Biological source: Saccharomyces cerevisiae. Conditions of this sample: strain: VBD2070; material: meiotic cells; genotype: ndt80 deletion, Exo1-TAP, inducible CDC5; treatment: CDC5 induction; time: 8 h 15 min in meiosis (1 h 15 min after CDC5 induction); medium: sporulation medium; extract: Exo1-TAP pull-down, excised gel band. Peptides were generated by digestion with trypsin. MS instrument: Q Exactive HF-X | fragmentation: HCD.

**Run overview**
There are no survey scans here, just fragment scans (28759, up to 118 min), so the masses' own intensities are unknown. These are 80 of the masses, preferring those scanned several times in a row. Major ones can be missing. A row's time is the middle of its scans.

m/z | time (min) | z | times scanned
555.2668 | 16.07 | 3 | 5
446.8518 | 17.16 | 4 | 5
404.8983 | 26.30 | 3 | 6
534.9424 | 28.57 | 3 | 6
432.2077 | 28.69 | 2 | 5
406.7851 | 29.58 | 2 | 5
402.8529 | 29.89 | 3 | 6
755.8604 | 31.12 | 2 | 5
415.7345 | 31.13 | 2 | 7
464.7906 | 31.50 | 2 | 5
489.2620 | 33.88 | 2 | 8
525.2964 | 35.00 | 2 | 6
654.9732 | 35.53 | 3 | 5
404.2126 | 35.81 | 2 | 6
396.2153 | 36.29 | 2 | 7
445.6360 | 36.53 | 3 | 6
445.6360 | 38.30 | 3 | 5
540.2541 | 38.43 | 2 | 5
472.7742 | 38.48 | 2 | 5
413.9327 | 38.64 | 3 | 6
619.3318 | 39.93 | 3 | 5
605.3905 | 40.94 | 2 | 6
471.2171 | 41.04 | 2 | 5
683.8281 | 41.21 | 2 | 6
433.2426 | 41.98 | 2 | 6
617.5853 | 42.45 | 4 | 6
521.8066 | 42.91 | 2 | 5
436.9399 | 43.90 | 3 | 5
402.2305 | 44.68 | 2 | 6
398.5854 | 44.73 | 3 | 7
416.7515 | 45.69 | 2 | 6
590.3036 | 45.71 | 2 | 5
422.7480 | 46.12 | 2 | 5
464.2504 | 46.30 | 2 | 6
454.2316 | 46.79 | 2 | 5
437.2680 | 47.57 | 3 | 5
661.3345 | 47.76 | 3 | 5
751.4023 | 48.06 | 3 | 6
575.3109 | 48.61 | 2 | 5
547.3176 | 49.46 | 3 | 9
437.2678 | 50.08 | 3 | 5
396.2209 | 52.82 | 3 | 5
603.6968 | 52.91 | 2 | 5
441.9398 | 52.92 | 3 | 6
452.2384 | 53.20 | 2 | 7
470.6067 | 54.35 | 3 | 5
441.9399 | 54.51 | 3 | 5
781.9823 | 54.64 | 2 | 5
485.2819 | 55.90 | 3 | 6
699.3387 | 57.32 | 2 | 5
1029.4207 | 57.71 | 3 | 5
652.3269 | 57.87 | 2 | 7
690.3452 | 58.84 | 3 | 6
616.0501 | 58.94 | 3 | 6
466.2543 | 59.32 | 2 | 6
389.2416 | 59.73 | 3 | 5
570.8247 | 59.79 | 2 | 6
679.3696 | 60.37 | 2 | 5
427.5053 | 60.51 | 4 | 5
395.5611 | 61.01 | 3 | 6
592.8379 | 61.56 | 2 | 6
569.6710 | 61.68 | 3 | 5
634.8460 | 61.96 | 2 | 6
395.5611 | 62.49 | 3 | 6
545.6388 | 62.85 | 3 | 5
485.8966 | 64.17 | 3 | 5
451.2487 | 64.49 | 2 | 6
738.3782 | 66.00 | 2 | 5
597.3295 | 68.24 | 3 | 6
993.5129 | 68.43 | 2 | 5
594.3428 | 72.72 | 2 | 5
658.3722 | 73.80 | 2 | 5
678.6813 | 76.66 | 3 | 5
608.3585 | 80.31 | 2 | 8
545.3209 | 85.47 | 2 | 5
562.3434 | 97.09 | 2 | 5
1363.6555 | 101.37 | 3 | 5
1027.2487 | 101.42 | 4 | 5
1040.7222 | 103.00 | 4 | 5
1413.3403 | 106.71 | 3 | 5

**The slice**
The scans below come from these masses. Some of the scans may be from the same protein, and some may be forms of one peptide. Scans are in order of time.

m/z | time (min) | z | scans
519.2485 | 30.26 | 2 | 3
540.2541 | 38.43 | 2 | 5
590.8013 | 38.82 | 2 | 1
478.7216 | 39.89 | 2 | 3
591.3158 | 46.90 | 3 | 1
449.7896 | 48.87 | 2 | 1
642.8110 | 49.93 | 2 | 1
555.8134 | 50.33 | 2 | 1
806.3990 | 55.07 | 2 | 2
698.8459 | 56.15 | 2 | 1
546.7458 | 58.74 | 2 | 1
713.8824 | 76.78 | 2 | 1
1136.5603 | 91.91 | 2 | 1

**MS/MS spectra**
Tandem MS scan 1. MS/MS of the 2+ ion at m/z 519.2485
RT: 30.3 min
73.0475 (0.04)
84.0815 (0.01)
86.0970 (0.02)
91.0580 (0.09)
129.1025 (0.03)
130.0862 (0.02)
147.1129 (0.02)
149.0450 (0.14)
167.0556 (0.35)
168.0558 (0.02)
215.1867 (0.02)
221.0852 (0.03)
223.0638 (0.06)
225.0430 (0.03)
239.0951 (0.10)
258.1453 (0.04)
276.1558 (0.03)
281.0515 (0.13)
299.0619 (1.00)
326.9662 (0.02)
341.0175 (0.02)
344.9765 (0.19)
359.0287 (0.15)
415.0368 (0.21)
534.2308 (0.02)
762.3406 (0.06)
Best hit: DRFDIDEK (highly likely)
Identified fragments: 762.3406 = b6+, 258.1453 = y2-H2O+, 276.1558 = y2+, 129.1025 = y1-H2O+, 147.1129 = y1+, 86.0970 = L/I immonium, 534.2308 = b4+, 130.0862 = y1-NH3+, 84.0815 = K-NH3 immonium

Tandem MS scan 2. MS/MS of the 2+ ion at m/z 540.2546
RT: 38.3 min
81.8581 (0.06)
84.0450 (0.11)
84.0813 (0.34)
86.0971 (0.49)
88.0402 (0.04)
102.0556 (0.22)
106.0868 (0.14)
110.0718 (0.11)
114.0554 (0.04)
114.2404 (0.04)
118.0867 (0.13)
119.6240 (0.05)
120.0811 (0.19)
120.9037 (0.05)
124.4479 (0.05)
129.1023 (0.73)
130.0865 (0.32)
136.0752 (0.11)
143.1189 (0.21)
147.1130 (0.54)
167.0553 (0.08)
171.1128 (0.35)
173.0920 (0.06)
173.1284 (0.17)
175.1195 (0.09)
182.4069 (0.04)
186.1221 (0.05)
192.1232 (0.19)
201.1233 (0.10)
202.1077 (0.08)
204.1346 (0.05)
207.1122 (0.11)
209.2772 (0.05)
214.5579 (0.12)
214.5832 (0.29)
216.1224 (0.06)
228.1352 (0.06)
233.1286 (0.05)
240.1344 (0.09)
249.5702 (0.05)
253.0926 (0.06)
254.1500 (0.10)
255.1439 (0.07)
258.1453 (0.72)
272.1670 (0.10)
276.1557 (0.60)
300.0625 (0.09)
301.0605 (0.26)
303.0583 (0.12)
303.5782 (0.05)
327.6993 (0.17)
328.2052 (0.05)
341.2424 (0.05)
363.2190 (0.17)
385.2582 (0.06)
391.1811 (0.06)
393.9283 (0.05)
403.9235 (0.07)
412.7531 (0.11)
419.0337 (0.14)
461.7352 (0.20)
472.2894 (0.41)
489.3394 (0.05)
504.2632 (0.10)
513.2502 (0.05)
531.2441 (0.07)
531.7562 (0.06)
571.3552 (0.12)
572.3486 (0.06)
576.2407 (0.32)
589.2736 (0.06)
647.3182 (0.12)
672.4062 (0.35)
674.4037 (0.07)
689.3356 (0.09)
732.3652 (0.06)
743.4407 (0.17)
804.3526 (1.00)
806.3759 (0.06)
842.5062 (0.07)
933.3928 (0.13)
Compared with scan 1, the neutral mass is about 42.01 Da heavier. Shared peaks include that scan's y1+ and y2+. Moved by the same mass: scan 1's b4+ to 576.2407, b6+ to 804.3526.
Best hit: (+42.01)-DRFDIDEK (more likely than not)
Identified fragments: 804.3526 = b6+, 129.1023 = y1-H2O+, 258.1453 = y2-H2O+, 276.1557 = y2+, 147.1130 = y1+, 86.0971 = L/I immonium, 84.0813 = K-NH3 immonium, 130.0865 = y1-NH3+, 576.2407 = b4+, 102.0556 = E immonium, 461.7352 = y7++, 120.0811 = F immonium, 933.3928 = b7+, 84.0450 = E-H2O immonium, 504.2632 = y4+, 531.2441 = parent-H2O++, 391.1811 = y3+, 88.0402 = D immonium

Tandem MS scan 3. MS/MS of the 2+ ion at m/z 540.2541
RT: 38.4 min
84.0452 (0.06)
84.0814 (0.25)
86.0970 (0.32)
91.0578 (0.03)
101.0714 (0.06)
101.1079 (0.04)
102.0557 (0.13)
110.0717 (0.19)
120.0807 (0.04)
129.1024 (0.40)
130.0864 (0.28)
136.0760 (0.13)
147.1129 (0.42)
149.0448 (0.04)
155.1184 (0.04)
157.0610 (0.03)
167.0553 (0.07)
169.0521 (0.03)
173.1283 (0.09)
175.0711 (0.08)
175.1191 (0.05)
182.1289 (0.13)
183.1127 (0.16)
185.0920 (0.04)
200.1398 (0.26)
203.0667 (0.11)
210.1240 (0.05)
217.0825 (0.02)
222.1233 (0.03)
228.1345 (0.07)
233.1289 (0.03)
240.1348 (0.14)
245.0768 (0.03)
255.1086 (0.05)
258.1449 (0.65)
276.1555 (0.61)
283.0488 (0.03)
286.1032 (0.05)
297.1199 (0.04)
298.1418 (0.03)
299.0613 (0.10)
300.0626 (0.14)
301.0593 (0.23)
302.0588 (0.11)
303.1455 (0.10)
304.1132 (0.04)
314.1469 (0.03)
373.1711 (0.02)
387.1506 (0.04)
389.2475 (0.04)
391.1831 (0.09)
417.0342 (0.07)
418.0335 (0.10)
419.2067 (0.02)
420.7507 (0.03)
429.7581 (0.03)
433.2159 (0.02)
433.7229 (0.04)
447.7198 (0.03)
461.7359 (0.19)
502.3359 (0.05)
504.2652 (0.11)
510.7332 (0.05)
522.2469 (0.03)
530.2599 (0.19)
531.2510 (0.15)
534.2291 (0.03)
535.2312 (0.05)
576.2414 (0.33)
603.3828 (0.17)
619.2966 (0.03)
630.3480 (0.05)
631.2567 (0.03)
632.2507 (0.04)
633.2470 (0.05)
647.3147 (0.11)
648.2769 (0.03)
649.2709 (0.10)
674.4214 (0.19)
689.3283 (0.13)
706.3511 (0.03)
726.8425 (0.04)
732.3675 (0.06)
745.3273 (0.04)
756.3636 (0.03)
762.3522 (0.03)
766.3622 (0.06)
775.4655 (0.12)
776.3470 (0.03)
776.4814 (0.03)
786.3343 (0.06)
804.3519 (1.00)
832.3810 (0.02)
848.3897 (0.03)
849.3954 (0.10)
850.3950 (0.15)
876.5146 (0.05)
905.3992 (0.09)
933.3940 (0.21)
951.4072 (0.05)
Against scan 1, this peptide measures about 42.01 Da heavier. Recurring here: that scan's y1+ and y2+. Shifted by that mass: that scan's b4+ to 576.2414, b6+ to 804.3519.
Best hit: (+42.01)-DRFDIDEK (highly likely)
Identified fragments: 804.3519 = b6+, 258.1449 = y2-H2O+, 276.1555 = y2+, 147.1129 = y1+, 129.1024 = y1-H2O+, 576.2414 = b4+, 86.0970 = L/I immonium, 130.0864 = y1-NH3+, 84.0814 = K-NH3 immonium, 933.3940 = b7+, 461.7359 = y7++, 531.2510 = parent-H2O++, 102.0557 = E immonium, 689.3283 = b5+, 504.2652 = y4+, 391.1831 = y3+, 905.3992 = a7+, 84.0452 = E-H2O immonium, 766.3622 = y6+, 101.1079 = K immonium, 120.0807 = F immonium, 297.1199 = b2-NH3+, 619.2966 = y5+, 314.1469 = b2+, 245.0768 = int. DE, 217.0825 = int. DE-CO, 433.2159 = a3+, 373.1711 = y3-H2O+, 419.2067 = int. RFD

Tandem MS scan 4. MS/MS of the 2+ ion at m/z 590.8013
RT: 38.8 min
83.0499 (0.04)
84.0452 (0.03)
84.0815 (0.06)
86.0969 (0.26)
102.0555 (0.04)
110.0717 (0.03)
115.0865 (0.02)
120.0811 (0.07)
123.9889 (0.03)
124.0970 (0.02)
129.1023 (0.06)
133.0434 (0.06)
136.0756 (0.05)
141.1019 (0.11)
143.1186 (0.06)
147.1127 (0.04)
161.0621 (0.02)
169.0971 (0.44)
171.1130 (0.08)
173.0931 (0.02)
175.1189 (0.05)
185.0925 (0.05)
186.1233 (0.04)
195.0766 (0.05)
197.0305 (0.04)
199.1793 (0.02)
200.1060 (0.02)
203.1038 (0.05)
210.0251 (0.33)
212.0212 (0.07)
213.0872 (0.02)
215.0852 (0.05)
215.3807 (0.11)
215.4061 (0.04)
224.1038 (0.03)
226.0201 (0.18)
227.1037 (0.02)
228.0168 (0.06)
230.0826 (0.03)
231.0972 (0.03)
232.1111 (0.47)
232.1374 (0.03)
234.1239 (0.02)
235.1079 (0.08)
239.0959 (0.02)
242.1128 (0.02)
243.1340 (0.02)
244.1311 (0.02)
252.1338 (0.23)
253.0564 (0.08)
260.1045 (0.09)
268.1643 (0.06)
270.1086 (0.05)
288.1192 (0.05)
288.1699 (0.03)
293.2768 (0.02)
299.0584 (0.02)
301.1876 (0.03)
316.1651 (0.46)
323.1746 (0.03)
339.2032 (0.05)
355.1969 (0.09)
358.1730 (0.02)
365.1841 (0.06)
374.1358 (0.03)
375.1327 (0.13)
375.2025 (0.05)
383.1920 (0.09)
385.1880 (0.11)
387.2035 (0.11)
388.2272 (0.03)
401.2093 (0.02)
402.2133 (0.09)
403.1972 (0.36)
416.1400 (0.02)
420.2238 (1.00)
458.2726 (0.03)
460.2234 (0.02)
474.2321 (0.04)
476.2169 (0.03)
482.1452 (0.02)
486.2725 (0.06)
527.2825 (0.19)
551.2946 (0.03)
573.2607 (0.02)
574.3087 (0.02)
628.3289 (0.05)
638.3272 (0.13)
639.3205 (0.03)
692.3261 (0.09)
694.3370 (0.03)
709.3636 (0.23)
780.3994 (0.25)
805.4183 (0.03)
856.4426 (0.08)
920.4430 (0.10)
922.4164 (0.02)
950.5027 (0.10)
Best hit: ETGLAASYNVR (almost certain)
Identified fragments: 86.0969 = L/I immonium, 780.3994 = y7+, 709.3636 = y6+, 638.3272 = y5+, 950.5027 = y9+, 383.1920 = b4-H2O+, 175.1189 = y1+, 288.1192 = b3+, 203.1038 = a2+, 136.0756 = Y immonium, 270.1086 = b3-H2O+, 102.0555 = a1+, 388.2272 = y3+, 84.0452 = E-H2O immonium, 231.0972 = b2+, 551.2946 = y4+, 213.0872 = b2-H2O+

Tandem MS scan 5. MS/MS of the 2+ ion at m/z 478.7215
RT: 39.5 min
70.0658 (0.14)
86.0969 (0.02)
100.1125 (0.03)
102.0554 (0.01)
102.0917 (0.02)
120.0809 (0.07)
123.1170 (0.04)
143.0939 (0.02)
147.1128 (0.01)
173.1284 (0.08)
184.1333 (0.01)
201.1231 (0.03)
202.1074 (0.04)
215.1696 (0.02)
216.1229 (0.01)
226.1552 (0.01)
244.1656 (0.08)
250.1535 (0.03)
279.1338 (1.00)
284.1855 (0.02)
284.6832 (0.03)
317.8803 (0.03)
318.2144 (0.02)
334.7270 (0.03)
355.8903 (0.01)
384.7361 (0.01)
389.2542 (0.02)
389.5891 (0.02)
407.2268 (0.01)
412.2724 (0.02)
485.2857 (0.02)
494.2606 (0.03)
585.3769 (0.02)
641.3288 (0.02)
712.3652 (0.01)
Best hit: EDAFSYPK (almost certain)
Identified fragments: 70.0658 = P immonium, 244.1656 = y2+, 120.0809 = F immonium, 494.2606 = y4+, 641.3288 = y5+, 147.1128 = y1+, 102.0554 = a1+, 407.2268 = y3+, 712.3652 = y6+, 226.1552 = y2-H2O+

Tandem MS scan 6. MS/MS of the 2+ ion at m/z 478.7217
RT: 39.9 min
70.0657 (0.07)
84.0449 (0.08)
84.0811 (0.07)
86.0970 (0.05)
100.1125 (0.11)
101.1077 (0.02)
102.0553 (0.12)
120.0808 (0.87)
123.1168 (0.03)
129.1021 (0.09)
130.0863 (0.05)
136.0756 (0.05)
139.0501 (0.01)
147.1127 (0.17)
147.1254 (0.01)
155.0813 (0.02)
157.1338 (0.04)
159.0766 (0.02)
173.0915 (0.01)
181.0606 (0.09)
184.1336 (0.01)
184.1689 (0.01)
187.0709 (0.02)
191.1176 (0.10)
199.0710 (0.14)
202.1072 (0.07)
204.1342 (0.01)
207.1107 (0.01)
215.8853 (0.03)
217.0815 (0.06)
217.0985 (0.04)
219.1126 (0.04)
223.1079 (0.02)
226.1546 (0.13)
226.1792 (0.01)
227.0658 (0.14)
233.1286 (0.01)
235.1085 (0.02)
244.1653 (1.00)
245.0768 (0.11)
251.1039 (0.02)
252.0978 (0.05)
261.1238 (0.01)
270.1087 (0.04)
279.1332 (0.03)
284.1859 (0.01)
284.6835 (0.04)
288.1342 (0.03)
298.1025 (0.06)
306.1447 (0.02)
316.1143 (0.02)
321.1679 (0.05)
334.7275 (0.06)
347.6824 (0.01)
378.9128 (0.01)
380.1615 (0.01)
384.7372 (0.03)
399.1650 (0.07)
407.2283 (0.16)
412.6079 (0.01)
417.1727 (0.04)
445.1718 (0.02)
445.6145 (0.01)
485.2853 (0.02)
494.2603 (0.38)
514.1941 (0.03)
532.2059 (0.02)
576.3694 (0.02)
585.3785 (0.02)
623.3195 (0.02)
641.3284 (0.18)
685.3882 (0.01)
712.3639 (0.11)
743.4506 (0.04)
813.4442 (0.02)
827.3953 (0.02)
The same precursor as scan 5 and at about the same time. The peaks in common include that scan's y1+, y2+, y3+, y4+, y5+ and y6+.
Best hit: EDAFSYPK (almost certain)
Identified fragments: 244.1653 = y2+, 120.0808 = F immonium, 494.2603 = y4+, 641.3284 = y5+, 147.1127 = y1+, 407.2283 = y3+, 227.0658 = b2-H2O+, 226.1546 = y2-H2O+, 102.0553 = a1+, 245.0768 = b2+, 712.3639 = y6+, 191.1176 = int. AF-CO, 129.1021 = y1-H2O+, 84.0449 = E-H2O immonium, 84.0811 = K-NH3 immonium, 70.0657 = P immonium, 217.0815 = a2+, 298.1025 = b3-H2O+, 136.0756 = Y immonium, 321.1679 = y5++, 130.0863 = y1-NH3+, 217.0985 = int. FS-H2O, 219.1126 = int. AF, 288.1342 = int. AFS-H2O, 159.0766 = int. DA-CO, 306.1447 = int. AFS, 235.1085 = int. FS, 532.2059 = b5-H2O+, 101.1077 = K immonium, 445.1718 = b4-H2O+, 827.3953 = y7+, 316.1143 = b3+, 223.1079 = int. SY-CO, 187.0709 = int. DA, 251.1039 = int. SY, 623.3195 = y5-H2O+, 347.6824 = y6-H2O++, 207.1107 = int. FS-CO, 261.1238 = int. YP, 233.1286 = int. YP-CO

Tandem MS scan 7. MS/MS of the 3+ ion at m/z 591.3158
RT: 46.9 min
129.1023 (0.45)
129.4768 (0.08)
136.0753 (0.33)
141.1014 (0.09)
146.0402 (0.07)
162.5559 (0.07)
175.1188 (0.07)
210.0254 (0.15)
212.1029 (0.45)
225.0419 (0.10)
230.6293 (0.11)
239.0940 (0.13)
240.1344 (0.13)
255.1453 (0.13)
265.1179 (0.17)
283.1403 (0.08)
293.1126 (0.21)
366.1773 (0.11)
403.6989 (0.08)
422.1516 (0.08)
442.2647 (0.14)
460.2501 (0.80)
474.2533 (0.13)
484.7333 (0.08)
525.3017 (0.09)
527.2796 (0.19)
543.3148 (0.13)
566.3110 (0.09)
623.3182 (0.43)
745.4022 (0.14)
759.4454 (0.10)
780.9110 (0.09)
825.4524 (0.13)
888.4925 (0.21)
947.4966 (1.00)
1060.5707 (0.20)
Best hit: GGPATAEKLPNIYPSTR (highly likely)
Identified fragments: 947.4966 = y8+, 460.2501 = y4+, 212.1029 = b3+, 623.3182 = y5+, 136.0753 = Y immonium, 1060.5707 = y9+, 745.4022 = y13++, 442.2647 = int. AEKL, 474.2533 = y8++, 825.4524 = b9+, 255.1453 = a4+, 230.6293 = y4++, 366.1773 = b5-H2O+, 780.9110 = y14++, 566.3110 = b12-H2O++, 283.1403 = b4+, 175.1188 = y1+

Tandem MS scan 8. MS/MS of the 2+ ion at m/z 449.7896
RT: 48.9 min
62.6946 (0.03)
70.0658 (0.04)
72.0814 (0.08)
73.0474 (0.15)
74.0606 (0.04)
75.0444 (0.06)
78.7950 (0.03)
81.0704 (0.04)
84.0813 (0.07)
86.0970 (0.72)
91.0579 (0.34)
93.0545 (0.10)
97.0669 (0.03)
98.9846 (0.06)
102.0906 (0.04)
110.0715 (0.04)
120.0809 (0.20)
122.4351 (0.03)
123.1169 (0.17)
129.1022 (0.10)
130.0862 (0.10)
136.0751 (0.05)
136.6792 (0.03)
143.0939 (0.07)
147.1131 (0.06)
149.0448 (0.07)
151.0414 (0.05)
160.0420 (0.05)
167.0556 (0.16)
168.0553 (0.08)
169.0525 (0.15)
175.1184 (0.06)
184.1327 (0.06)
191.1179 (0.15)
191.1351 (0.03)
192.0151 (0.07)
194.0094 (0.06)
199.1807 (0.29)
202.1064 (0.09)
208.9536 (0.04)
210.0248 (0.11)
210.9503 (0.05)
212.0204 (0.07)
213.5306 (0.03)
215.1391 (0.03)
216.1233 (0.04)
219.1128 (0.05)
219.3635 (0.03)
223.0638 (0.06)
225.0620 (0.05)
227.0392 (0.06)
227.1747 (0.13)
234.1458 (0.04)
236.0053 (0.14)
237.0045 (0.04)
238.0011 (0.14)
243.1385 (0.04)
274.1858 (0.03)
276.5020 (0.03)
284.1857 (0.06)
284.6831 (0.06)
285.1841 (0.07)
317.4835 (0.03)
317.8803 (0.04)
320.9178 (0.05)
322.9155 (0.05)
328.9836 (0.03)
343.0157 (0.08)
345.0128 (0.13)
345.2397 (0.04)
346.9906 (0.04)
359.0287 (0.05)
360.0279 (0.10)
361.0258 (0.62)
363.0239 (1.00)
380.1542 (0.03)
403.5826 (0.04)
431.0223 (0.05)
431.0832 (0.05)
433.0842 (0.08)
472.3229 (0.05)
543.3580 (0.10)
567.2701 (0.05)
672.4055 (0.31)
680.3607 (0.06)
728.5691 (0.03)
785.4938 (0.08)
Best hit: ILEAVVVR (almost certain)
Identified fragments: 86.0970 = L/I immonium, 672.4055 = y6+, 199.1807 = a2+, 227.1747 = b2+, 543.3580 = y5+, 72.0814 = V immonium, 785.4938 = y7+, 175.1184 = y1+, 472.3229 = y4+, 274.1858 = y2+

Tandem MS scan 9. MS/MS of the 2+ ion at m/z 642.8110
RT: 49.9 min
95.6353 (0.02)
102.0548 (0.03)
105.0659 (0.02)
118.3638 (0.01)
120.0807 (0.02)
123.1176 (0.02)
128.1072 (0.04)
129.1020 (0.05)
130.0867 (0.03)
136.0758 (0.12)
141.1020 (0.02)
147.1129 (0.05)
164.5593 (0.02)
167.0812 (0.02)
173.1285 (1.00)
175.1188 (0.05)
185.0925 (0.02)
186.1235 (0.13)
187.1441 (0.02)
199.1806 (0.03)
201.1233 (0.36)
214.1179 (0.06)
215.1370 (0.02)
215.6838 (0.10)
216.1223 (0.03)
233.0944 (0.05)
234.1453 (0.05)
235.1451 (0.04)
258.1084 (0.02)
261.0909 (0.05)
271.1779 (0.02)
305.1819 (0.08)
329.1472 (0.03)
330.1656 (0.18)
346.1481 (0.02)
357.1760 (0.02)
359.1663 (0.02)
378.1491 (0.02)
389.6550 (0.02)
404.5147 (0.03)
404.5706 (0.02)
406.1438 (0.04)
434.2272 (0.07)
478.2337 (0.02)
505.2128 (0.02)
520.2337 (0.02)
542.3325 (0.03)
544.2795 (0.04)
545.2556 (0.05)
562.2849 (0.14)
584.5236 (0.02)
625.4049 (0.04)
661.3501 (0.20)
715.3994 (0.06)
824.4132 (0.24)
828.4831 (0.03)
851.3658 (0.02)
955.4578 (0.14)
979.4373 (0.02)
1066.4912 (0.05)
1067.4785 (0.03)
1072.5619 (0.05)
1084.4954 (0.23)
Best hit: SIEMYVQEASK (almost certain)
Identified fragments: 173.1285 = a2+, 201.1233 = b2+, 824.4132 = y7+, 1084.4954 = y9+, 661.3501 = y6+, 330.1656 = b3+, 955.4578 = y8+, 562.2849 = y5+, 136.0758 = Y immonium, 305.1819 = y3+, 434.2272 = y4+, 129.1020 = y1-H2O+, 147.1129 = y1+, 545.2556 = y5-NH3+, 234.1453 = y2+, 1066.4912 = y9-H2O+, 261.0909 = int. EM, 233.0944 = int. EM-CO, 544.2795 = y5-H2O+, 102.0548 = E immonium, 1067.4785 = y9-NH3+, 329.1472 = int. QEA, 130.0867 = y1-NH3+, 258.1084 = int. QE, 357.1760 = int. VQE, 478.2337 = y8++

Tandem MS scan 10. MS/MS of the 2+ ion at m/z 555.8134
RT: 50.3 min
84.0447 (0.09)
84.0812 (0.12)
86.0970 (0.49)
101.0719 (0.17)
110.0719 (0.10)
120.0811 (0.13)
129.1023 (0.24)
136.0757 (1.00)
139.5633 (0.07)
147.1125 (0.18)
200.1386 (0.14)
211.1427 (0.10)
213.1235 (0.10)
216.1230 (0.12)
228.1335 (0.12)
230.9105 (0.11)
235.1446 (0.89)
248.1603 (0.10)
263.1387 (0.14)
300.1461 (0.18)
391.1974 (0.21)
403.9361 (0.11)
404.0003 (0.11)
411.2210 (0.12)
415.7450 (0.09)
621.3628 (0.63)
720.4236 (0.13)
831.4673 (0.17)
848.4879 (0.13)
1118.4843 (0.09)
Best hit: YVQVPLYTK (almost certain)
Identified fragments: 136.0757 = Y immonium, 235.1446 = a2+, 621.3628 = y5+, 86.0970 = L/I immonium, 129.1023 = y1-H2O+, 391.1974 = b3+, 147.1125 = y1+, 831.4673 = y7-NH3+, 101.0719 = Q immonium, 263.1387 = b2+, 200.1386 = int. VQ-CO, 720.4236 = y6+, 848.4879 = y7+, 84.0812 = K-NH3 immonium, 411.2210 = y3+, 228.1335 = int. VQ, 211.1427 = int. PL, 248.1603 = y2+, 415.7450 = y7-H2O++, 84.0447 = Q-NH3 immonium

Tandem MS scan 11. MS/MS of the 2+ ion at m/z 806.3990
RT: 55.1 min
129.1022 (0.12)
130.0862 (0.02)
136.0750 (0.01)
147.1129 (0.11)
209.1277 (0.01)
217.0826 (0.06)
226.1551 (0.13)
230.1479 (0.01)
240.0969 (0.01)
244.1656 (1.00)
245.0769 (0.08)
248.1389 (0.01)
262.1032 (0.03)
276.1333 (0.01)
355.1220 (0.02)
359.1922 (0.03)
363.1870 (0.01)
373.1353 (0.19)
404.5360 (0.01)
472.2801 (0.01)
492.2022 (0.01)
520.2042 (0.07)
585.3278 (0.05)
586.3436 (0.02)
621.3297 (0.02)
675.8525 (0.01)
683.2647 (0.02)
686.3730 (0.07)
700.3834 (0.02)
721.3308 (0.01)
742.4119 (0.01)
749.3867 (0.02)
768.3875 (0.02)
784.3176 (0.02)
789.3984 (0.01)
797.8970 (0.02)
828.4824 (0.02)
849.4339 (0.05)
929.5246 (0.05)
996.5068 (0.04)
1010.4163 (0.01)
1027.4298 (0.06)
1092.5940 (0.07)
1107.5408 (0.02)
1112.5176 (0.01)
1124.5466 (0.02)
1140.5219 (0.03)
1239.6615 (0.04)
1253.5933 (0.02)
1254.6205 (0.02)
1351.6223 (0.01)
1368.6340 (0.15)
Best hit: DEQFYTKDIIDPK (almost certain)
Identified fragments: 244.1656 = y2+, 373.1353 = b3+, 1368.6340 = b11+, 226.1551 = y2-H2O+, 129.1022 = y1-H2O+, 147.1129 = y1+, 245.0769 = b2+, 520.2042 = b4+, 1092.5940 = y9+, 1027.4298 = b8+, 217.0826 = a2+, 929.5246 = y8+, 1239.6615 = y10+, 1140.5219 = b9+, 359.1922 = y3+, 683.2647 = b5+, 355.1220 = b3-H2O+, 828.4824 = y7+, 784.3176 = b6+, 130.0862 = y1-NH3+, 700.3834 = y6+, 472.2801 = y4+, 248.1389 = int. QF-CO, 136.0750 = Y immonium, 276.1333 = int. QF, 675.8525 = y11-NH3++, 230.1479 = int. TK, 1010.4163 = b8-NH3+

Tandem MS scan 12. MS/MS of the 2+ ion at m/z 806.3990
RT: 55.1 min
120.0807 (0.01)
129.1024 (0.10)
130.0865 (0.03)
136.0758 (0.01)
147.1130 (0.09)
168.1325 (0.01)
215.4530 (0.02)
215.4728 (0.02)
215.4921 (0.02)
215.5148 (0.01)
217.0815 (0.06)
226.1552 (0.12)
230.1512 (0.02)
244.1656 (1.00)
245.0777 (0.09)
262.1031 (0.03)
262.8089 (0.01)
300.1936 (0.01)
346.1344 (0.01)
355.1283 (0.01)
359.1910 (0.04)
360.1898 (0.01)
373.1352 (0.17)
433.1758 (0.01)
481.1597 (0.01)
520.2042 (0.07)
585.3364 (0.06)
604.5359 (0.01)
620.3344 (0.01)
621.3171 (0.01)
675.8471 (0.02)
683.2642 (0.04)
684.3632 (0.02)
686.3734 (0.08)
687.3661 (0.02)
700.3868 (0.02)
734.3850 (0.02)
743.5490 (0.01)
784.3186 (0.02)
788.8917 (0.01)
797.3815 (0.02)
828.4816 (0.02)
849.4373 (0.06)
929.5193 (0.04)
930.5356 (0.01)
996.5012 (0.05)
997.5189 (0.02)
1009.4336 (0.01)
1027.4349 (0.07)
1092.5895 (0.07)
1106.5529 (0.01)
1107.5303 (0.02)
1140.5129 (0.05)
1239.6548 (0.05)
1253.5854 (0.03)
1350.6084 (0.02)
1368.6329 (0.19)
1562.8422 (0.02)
Same precursor as scan 11 and at about the same time. Recurring here: scan 11's y1+, y2+, y3+, y6+, y7+, y8+, y9+ and y10+.
Best hit: DEQFYTKDIIDPK (almost certain)
Identified fragments: 244.1656 = y2+, 1368.6329 = b11+, 373.1352 = b3+, 226.1552 = y2-H2O+, 129.1024 = y1-H2O+, 245.0777 = b2+, 147.1130 = y1+, 1092.5895 = y9+, 520.2042 = b4+, 1027.4349 = b8+, 217.0815 = a2+, 1239.6548 = y10+, 1140.5129 = b9+, 359.1910 = y3+, 929.5193 = y8+, 683.2642 = b5+, 1253.5854 = b10+, 130.0865 = y1-NH3+, 828.4816 = y7+, 784.3186 = b6+, 1350.6084 = b11-H2O+, 684.3632 = y11++, 700.3868 = y6+, 675.8471 = y11-NH3++, 230.1512 = int. TK, 797.3815 = parent-H2O++, 120.0807 = F immonium, 1009.4336 = b8-H2O+, 136.0758 = Y immonium, 620.3344 = y10++, 355.1283 = b3-H2O+

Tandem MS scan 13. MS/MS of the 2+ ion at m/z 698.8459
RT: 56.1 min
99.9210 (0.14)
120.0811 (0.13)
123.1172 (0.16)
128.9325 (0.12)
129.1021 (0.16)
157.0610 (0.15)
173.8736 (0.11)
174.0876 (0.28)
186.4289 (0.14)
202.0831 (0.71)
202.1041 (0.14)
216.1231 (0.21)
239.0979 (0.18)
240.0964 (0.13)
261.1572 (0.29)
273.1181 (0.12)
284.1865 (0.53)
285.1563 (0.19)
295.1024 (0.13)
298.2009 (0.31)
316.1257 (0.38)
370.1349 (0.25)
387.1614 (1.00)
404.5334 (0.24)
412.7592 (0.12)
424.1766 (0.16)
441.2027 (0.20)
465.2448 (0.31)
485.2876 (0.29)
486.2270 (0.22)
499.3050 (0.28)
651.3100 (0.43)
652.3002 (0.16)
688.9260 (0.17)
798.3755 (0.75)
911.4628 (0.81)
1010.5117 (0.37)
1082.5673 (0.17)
Best hit: NSNAVIFGEGFNK (almost certain)
Identified fragments: 387.1614 = b4+, 911.4628 = y8+, 798.3755 = y7+, 202.0831 = b2+, 651.3100 = y6+, 316.1257 = b3+, 465.2448 = y4+, 261.1572 = y2+, 174.0876 = a2+, 370.1349 = b4-NH3+, 486.2270 = b5+, 285.1563 = int. NAV, 129.1021 = y1-H2O+, 120.0811 = F immonium, 273.1181 = int. SNA

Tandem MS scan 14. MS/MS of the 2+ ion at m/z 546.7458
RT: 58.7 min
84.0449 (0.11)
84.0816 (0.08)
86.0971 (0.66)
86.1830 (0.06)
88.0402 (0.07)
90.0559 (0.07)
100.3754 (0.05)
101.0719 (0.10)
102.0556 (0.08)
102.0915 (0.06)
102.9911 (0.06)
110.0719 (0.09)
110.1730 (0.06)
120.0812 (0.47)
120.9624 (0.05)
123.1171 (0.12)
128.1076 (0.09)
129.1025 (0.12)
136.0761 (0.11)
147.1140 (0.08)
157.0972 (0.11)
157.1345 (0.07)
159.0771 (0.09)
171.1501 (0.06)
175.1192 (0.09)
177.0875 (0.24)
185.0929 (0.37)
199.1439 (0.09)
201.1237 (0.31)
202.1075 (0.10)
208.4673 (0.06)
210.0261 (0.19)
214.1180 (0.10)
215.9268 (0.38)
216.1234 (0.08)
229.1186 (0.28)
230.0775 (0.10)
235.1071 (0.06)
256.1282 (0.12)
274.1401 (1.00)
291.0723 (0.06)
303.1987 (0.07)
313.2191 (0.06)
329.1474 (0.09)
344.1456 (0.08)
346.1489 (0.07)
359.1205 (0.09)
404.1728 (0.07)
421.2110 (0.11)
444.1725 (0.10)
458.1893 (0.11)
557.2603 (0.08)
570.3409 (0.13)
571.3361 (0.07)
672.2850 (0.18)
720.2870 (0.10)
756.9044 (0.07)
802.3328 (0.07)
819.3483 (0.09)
Best hit: VEDNVDFPSA (almost certain)
Identified fragments: 274.1401 = y3+, 120.0812 = F immonium, 185.0929 = int. PS, 201.1237 = a2+, 229.1186 = b2+, 177.0875 = y2+, 672.2850 = b6+, 256.1282 = y3-H2O+, 458.1893 = b4+, 157.0972 = int. PS-CO, 84.0449 = E-H2O immonium, 421.2110 = y4+, 230.0775 = int. DN, 444.1725 = int. DNVD, 214.1180 = int. NV, 329.1474 = int. DNV, 159.0771 = y2-H2O+, 359.1205 = int. EDN, 819.3483 = b7+, 557.2603 = b5+, 344.1456 = b3+, 102.0556 = E immonium, 90.0559 = y1+, 802.3328 = b7-NH3+, 88.0402 = D immonium

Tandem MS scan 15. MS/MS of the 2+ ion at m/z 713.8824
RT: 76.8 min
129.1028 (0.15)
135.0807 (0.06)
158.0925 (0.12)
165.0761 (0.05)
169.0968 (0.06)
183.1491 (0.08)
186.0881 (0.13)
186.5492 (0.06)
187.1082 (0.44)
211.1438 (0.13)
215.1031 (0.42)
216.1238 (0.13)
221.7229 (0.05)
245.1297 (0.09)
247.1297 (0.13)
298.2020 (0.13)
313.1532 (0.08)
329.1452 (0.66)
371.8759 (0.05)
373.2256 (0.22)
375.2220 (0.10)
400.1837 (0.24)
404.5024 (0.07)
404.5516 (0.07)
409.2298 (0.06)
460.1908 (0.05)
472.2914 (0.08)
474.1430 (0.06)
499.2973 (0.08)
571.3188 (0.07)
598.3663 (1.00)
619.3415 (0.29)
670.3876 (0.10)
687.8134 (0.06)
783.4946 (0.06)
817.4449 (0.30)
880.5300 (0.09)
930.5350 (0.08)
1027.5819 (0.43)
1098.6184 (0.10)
Best hit: DVNAPLPTPFKVE (almost certain)
Identified fragments: 329.1452 = b3+, 187.1082 = a2+, 1027.5819 = y9+, 215.1031 = b2+, 817.4449 = y7+, 619.3415 = y5+, 400.1837 = b4+, 373.2256 = int. PFK, 247.1297 = y2+, 186.0881 = int. NA, 211.1438 = int. PL, 158.0925 = int. NA-CO, 1098.6184 = y10+, 375.2220 = y3+, 670.3876 = int. PTPFKV, 245.1297 = int. PF, 472.2914 = int. PFKV, 183.1491 = int. PL-CO, 930.5350 = y8+, 409.2298 = y7++, 169.0968 = int. AP

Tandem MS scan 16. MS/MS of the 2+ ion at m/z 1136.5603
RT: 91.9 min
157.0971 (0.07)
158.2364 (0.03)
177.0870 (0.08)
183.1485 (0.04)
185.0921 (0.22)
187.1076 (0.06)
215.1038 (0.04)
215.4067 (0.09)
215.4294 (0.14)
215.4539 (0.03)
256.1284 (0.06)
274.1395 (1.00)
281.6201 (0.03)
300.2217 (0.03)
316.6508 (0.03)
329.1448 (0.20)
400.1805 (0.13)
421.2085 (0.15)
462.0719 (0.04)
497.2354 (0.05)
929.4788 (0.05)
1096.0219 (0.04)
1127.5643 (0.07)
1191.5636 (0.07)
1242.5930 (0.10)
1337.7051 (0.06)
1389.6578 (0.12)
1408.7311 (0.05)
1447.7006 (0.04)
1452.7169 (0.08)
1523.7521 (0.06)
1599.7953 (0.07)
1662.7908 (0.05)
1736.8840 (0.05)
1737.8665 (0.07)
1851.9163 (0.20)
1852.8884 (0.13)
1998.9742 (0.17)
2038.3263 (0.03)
Compared with scan 15, the neutral mass is about 845.36 Da heavier. Recurring here: scan 15's b2+, b3+ and b4+. Moved by the same mass: that scan's y7+ to 1662.7908 (y15+ here).
Best hit: DVNAPLPTPFKVEDNVDFPSA (almost certain)
Identified fragments: 274.1395 = y3+, 185.0921 = int. PS, 1851.9163 = b17+, 329.1448 = b3+, 1998.9742 = b18+, 421.2085 = y4+, 400.1805 = b4+, 177.0870 = y2+, 1127.5643 = parent-H2O++, 157.0971 = int. PS-CO, 187.1076 = a2+, 256.1284 = y3-H2O+, 1523.7521 = b14+, 1736.8840 = b16+, 1408.7311 = b13+, 1662.7908 = y15+, 497.2354 = b5+, 215.1038 = b2+

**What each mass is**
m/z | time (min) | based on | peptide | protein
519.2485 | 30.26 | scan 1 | DRFDIDEK | RPN2
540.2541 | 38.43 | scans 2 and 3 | (+42.01)-DRFDIDEK | RPN2
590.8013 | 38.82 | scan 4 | ETGLAASYNVR | KAP114
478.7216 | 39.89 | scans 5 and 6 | EDAFSYPK | a variant or close relative of RPN2
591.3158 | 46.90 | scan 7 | GGPATAEKLPNIYPSTR | RPT2
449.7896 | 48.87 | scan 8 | ILEAVVVR | KAP114
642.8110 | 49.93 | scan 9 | SIEMYVQEASK | RPN2
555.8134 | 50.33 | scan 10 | YVQVPLYTK | KAP114
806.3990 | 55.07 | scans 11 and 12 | DEQFYTKDIIDPK | RPN2
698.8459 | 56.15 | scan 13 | NSNAVIFGEGFNK | DSS1
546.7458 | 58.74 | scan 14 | VEDNVDFPSA | a variant or close relative of RPN2
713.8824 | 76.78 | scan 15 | DVNAPLPTPFKVE | a variant or close relative of RPN2
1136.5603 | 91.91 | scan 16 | DVNAPLPTPFKVEDNVDFPSA | a variant or close relative of RPN2

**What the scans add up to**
- Scans 1, 3, 5, 6, 9, 11, 12, 14, 15 and 16: 7 peptides of 26S proteasome regulatory subunit RPN2 (RPN2, P32565) or of its close relatives. Scan 2 may belong here too.
- Scans 4, 8 and 10: 3 peptides of Importin subunit beta-5 (KAP114, P53067). These scans cover residues 363-373, 756-763 and 874-882 of its 1004 residues.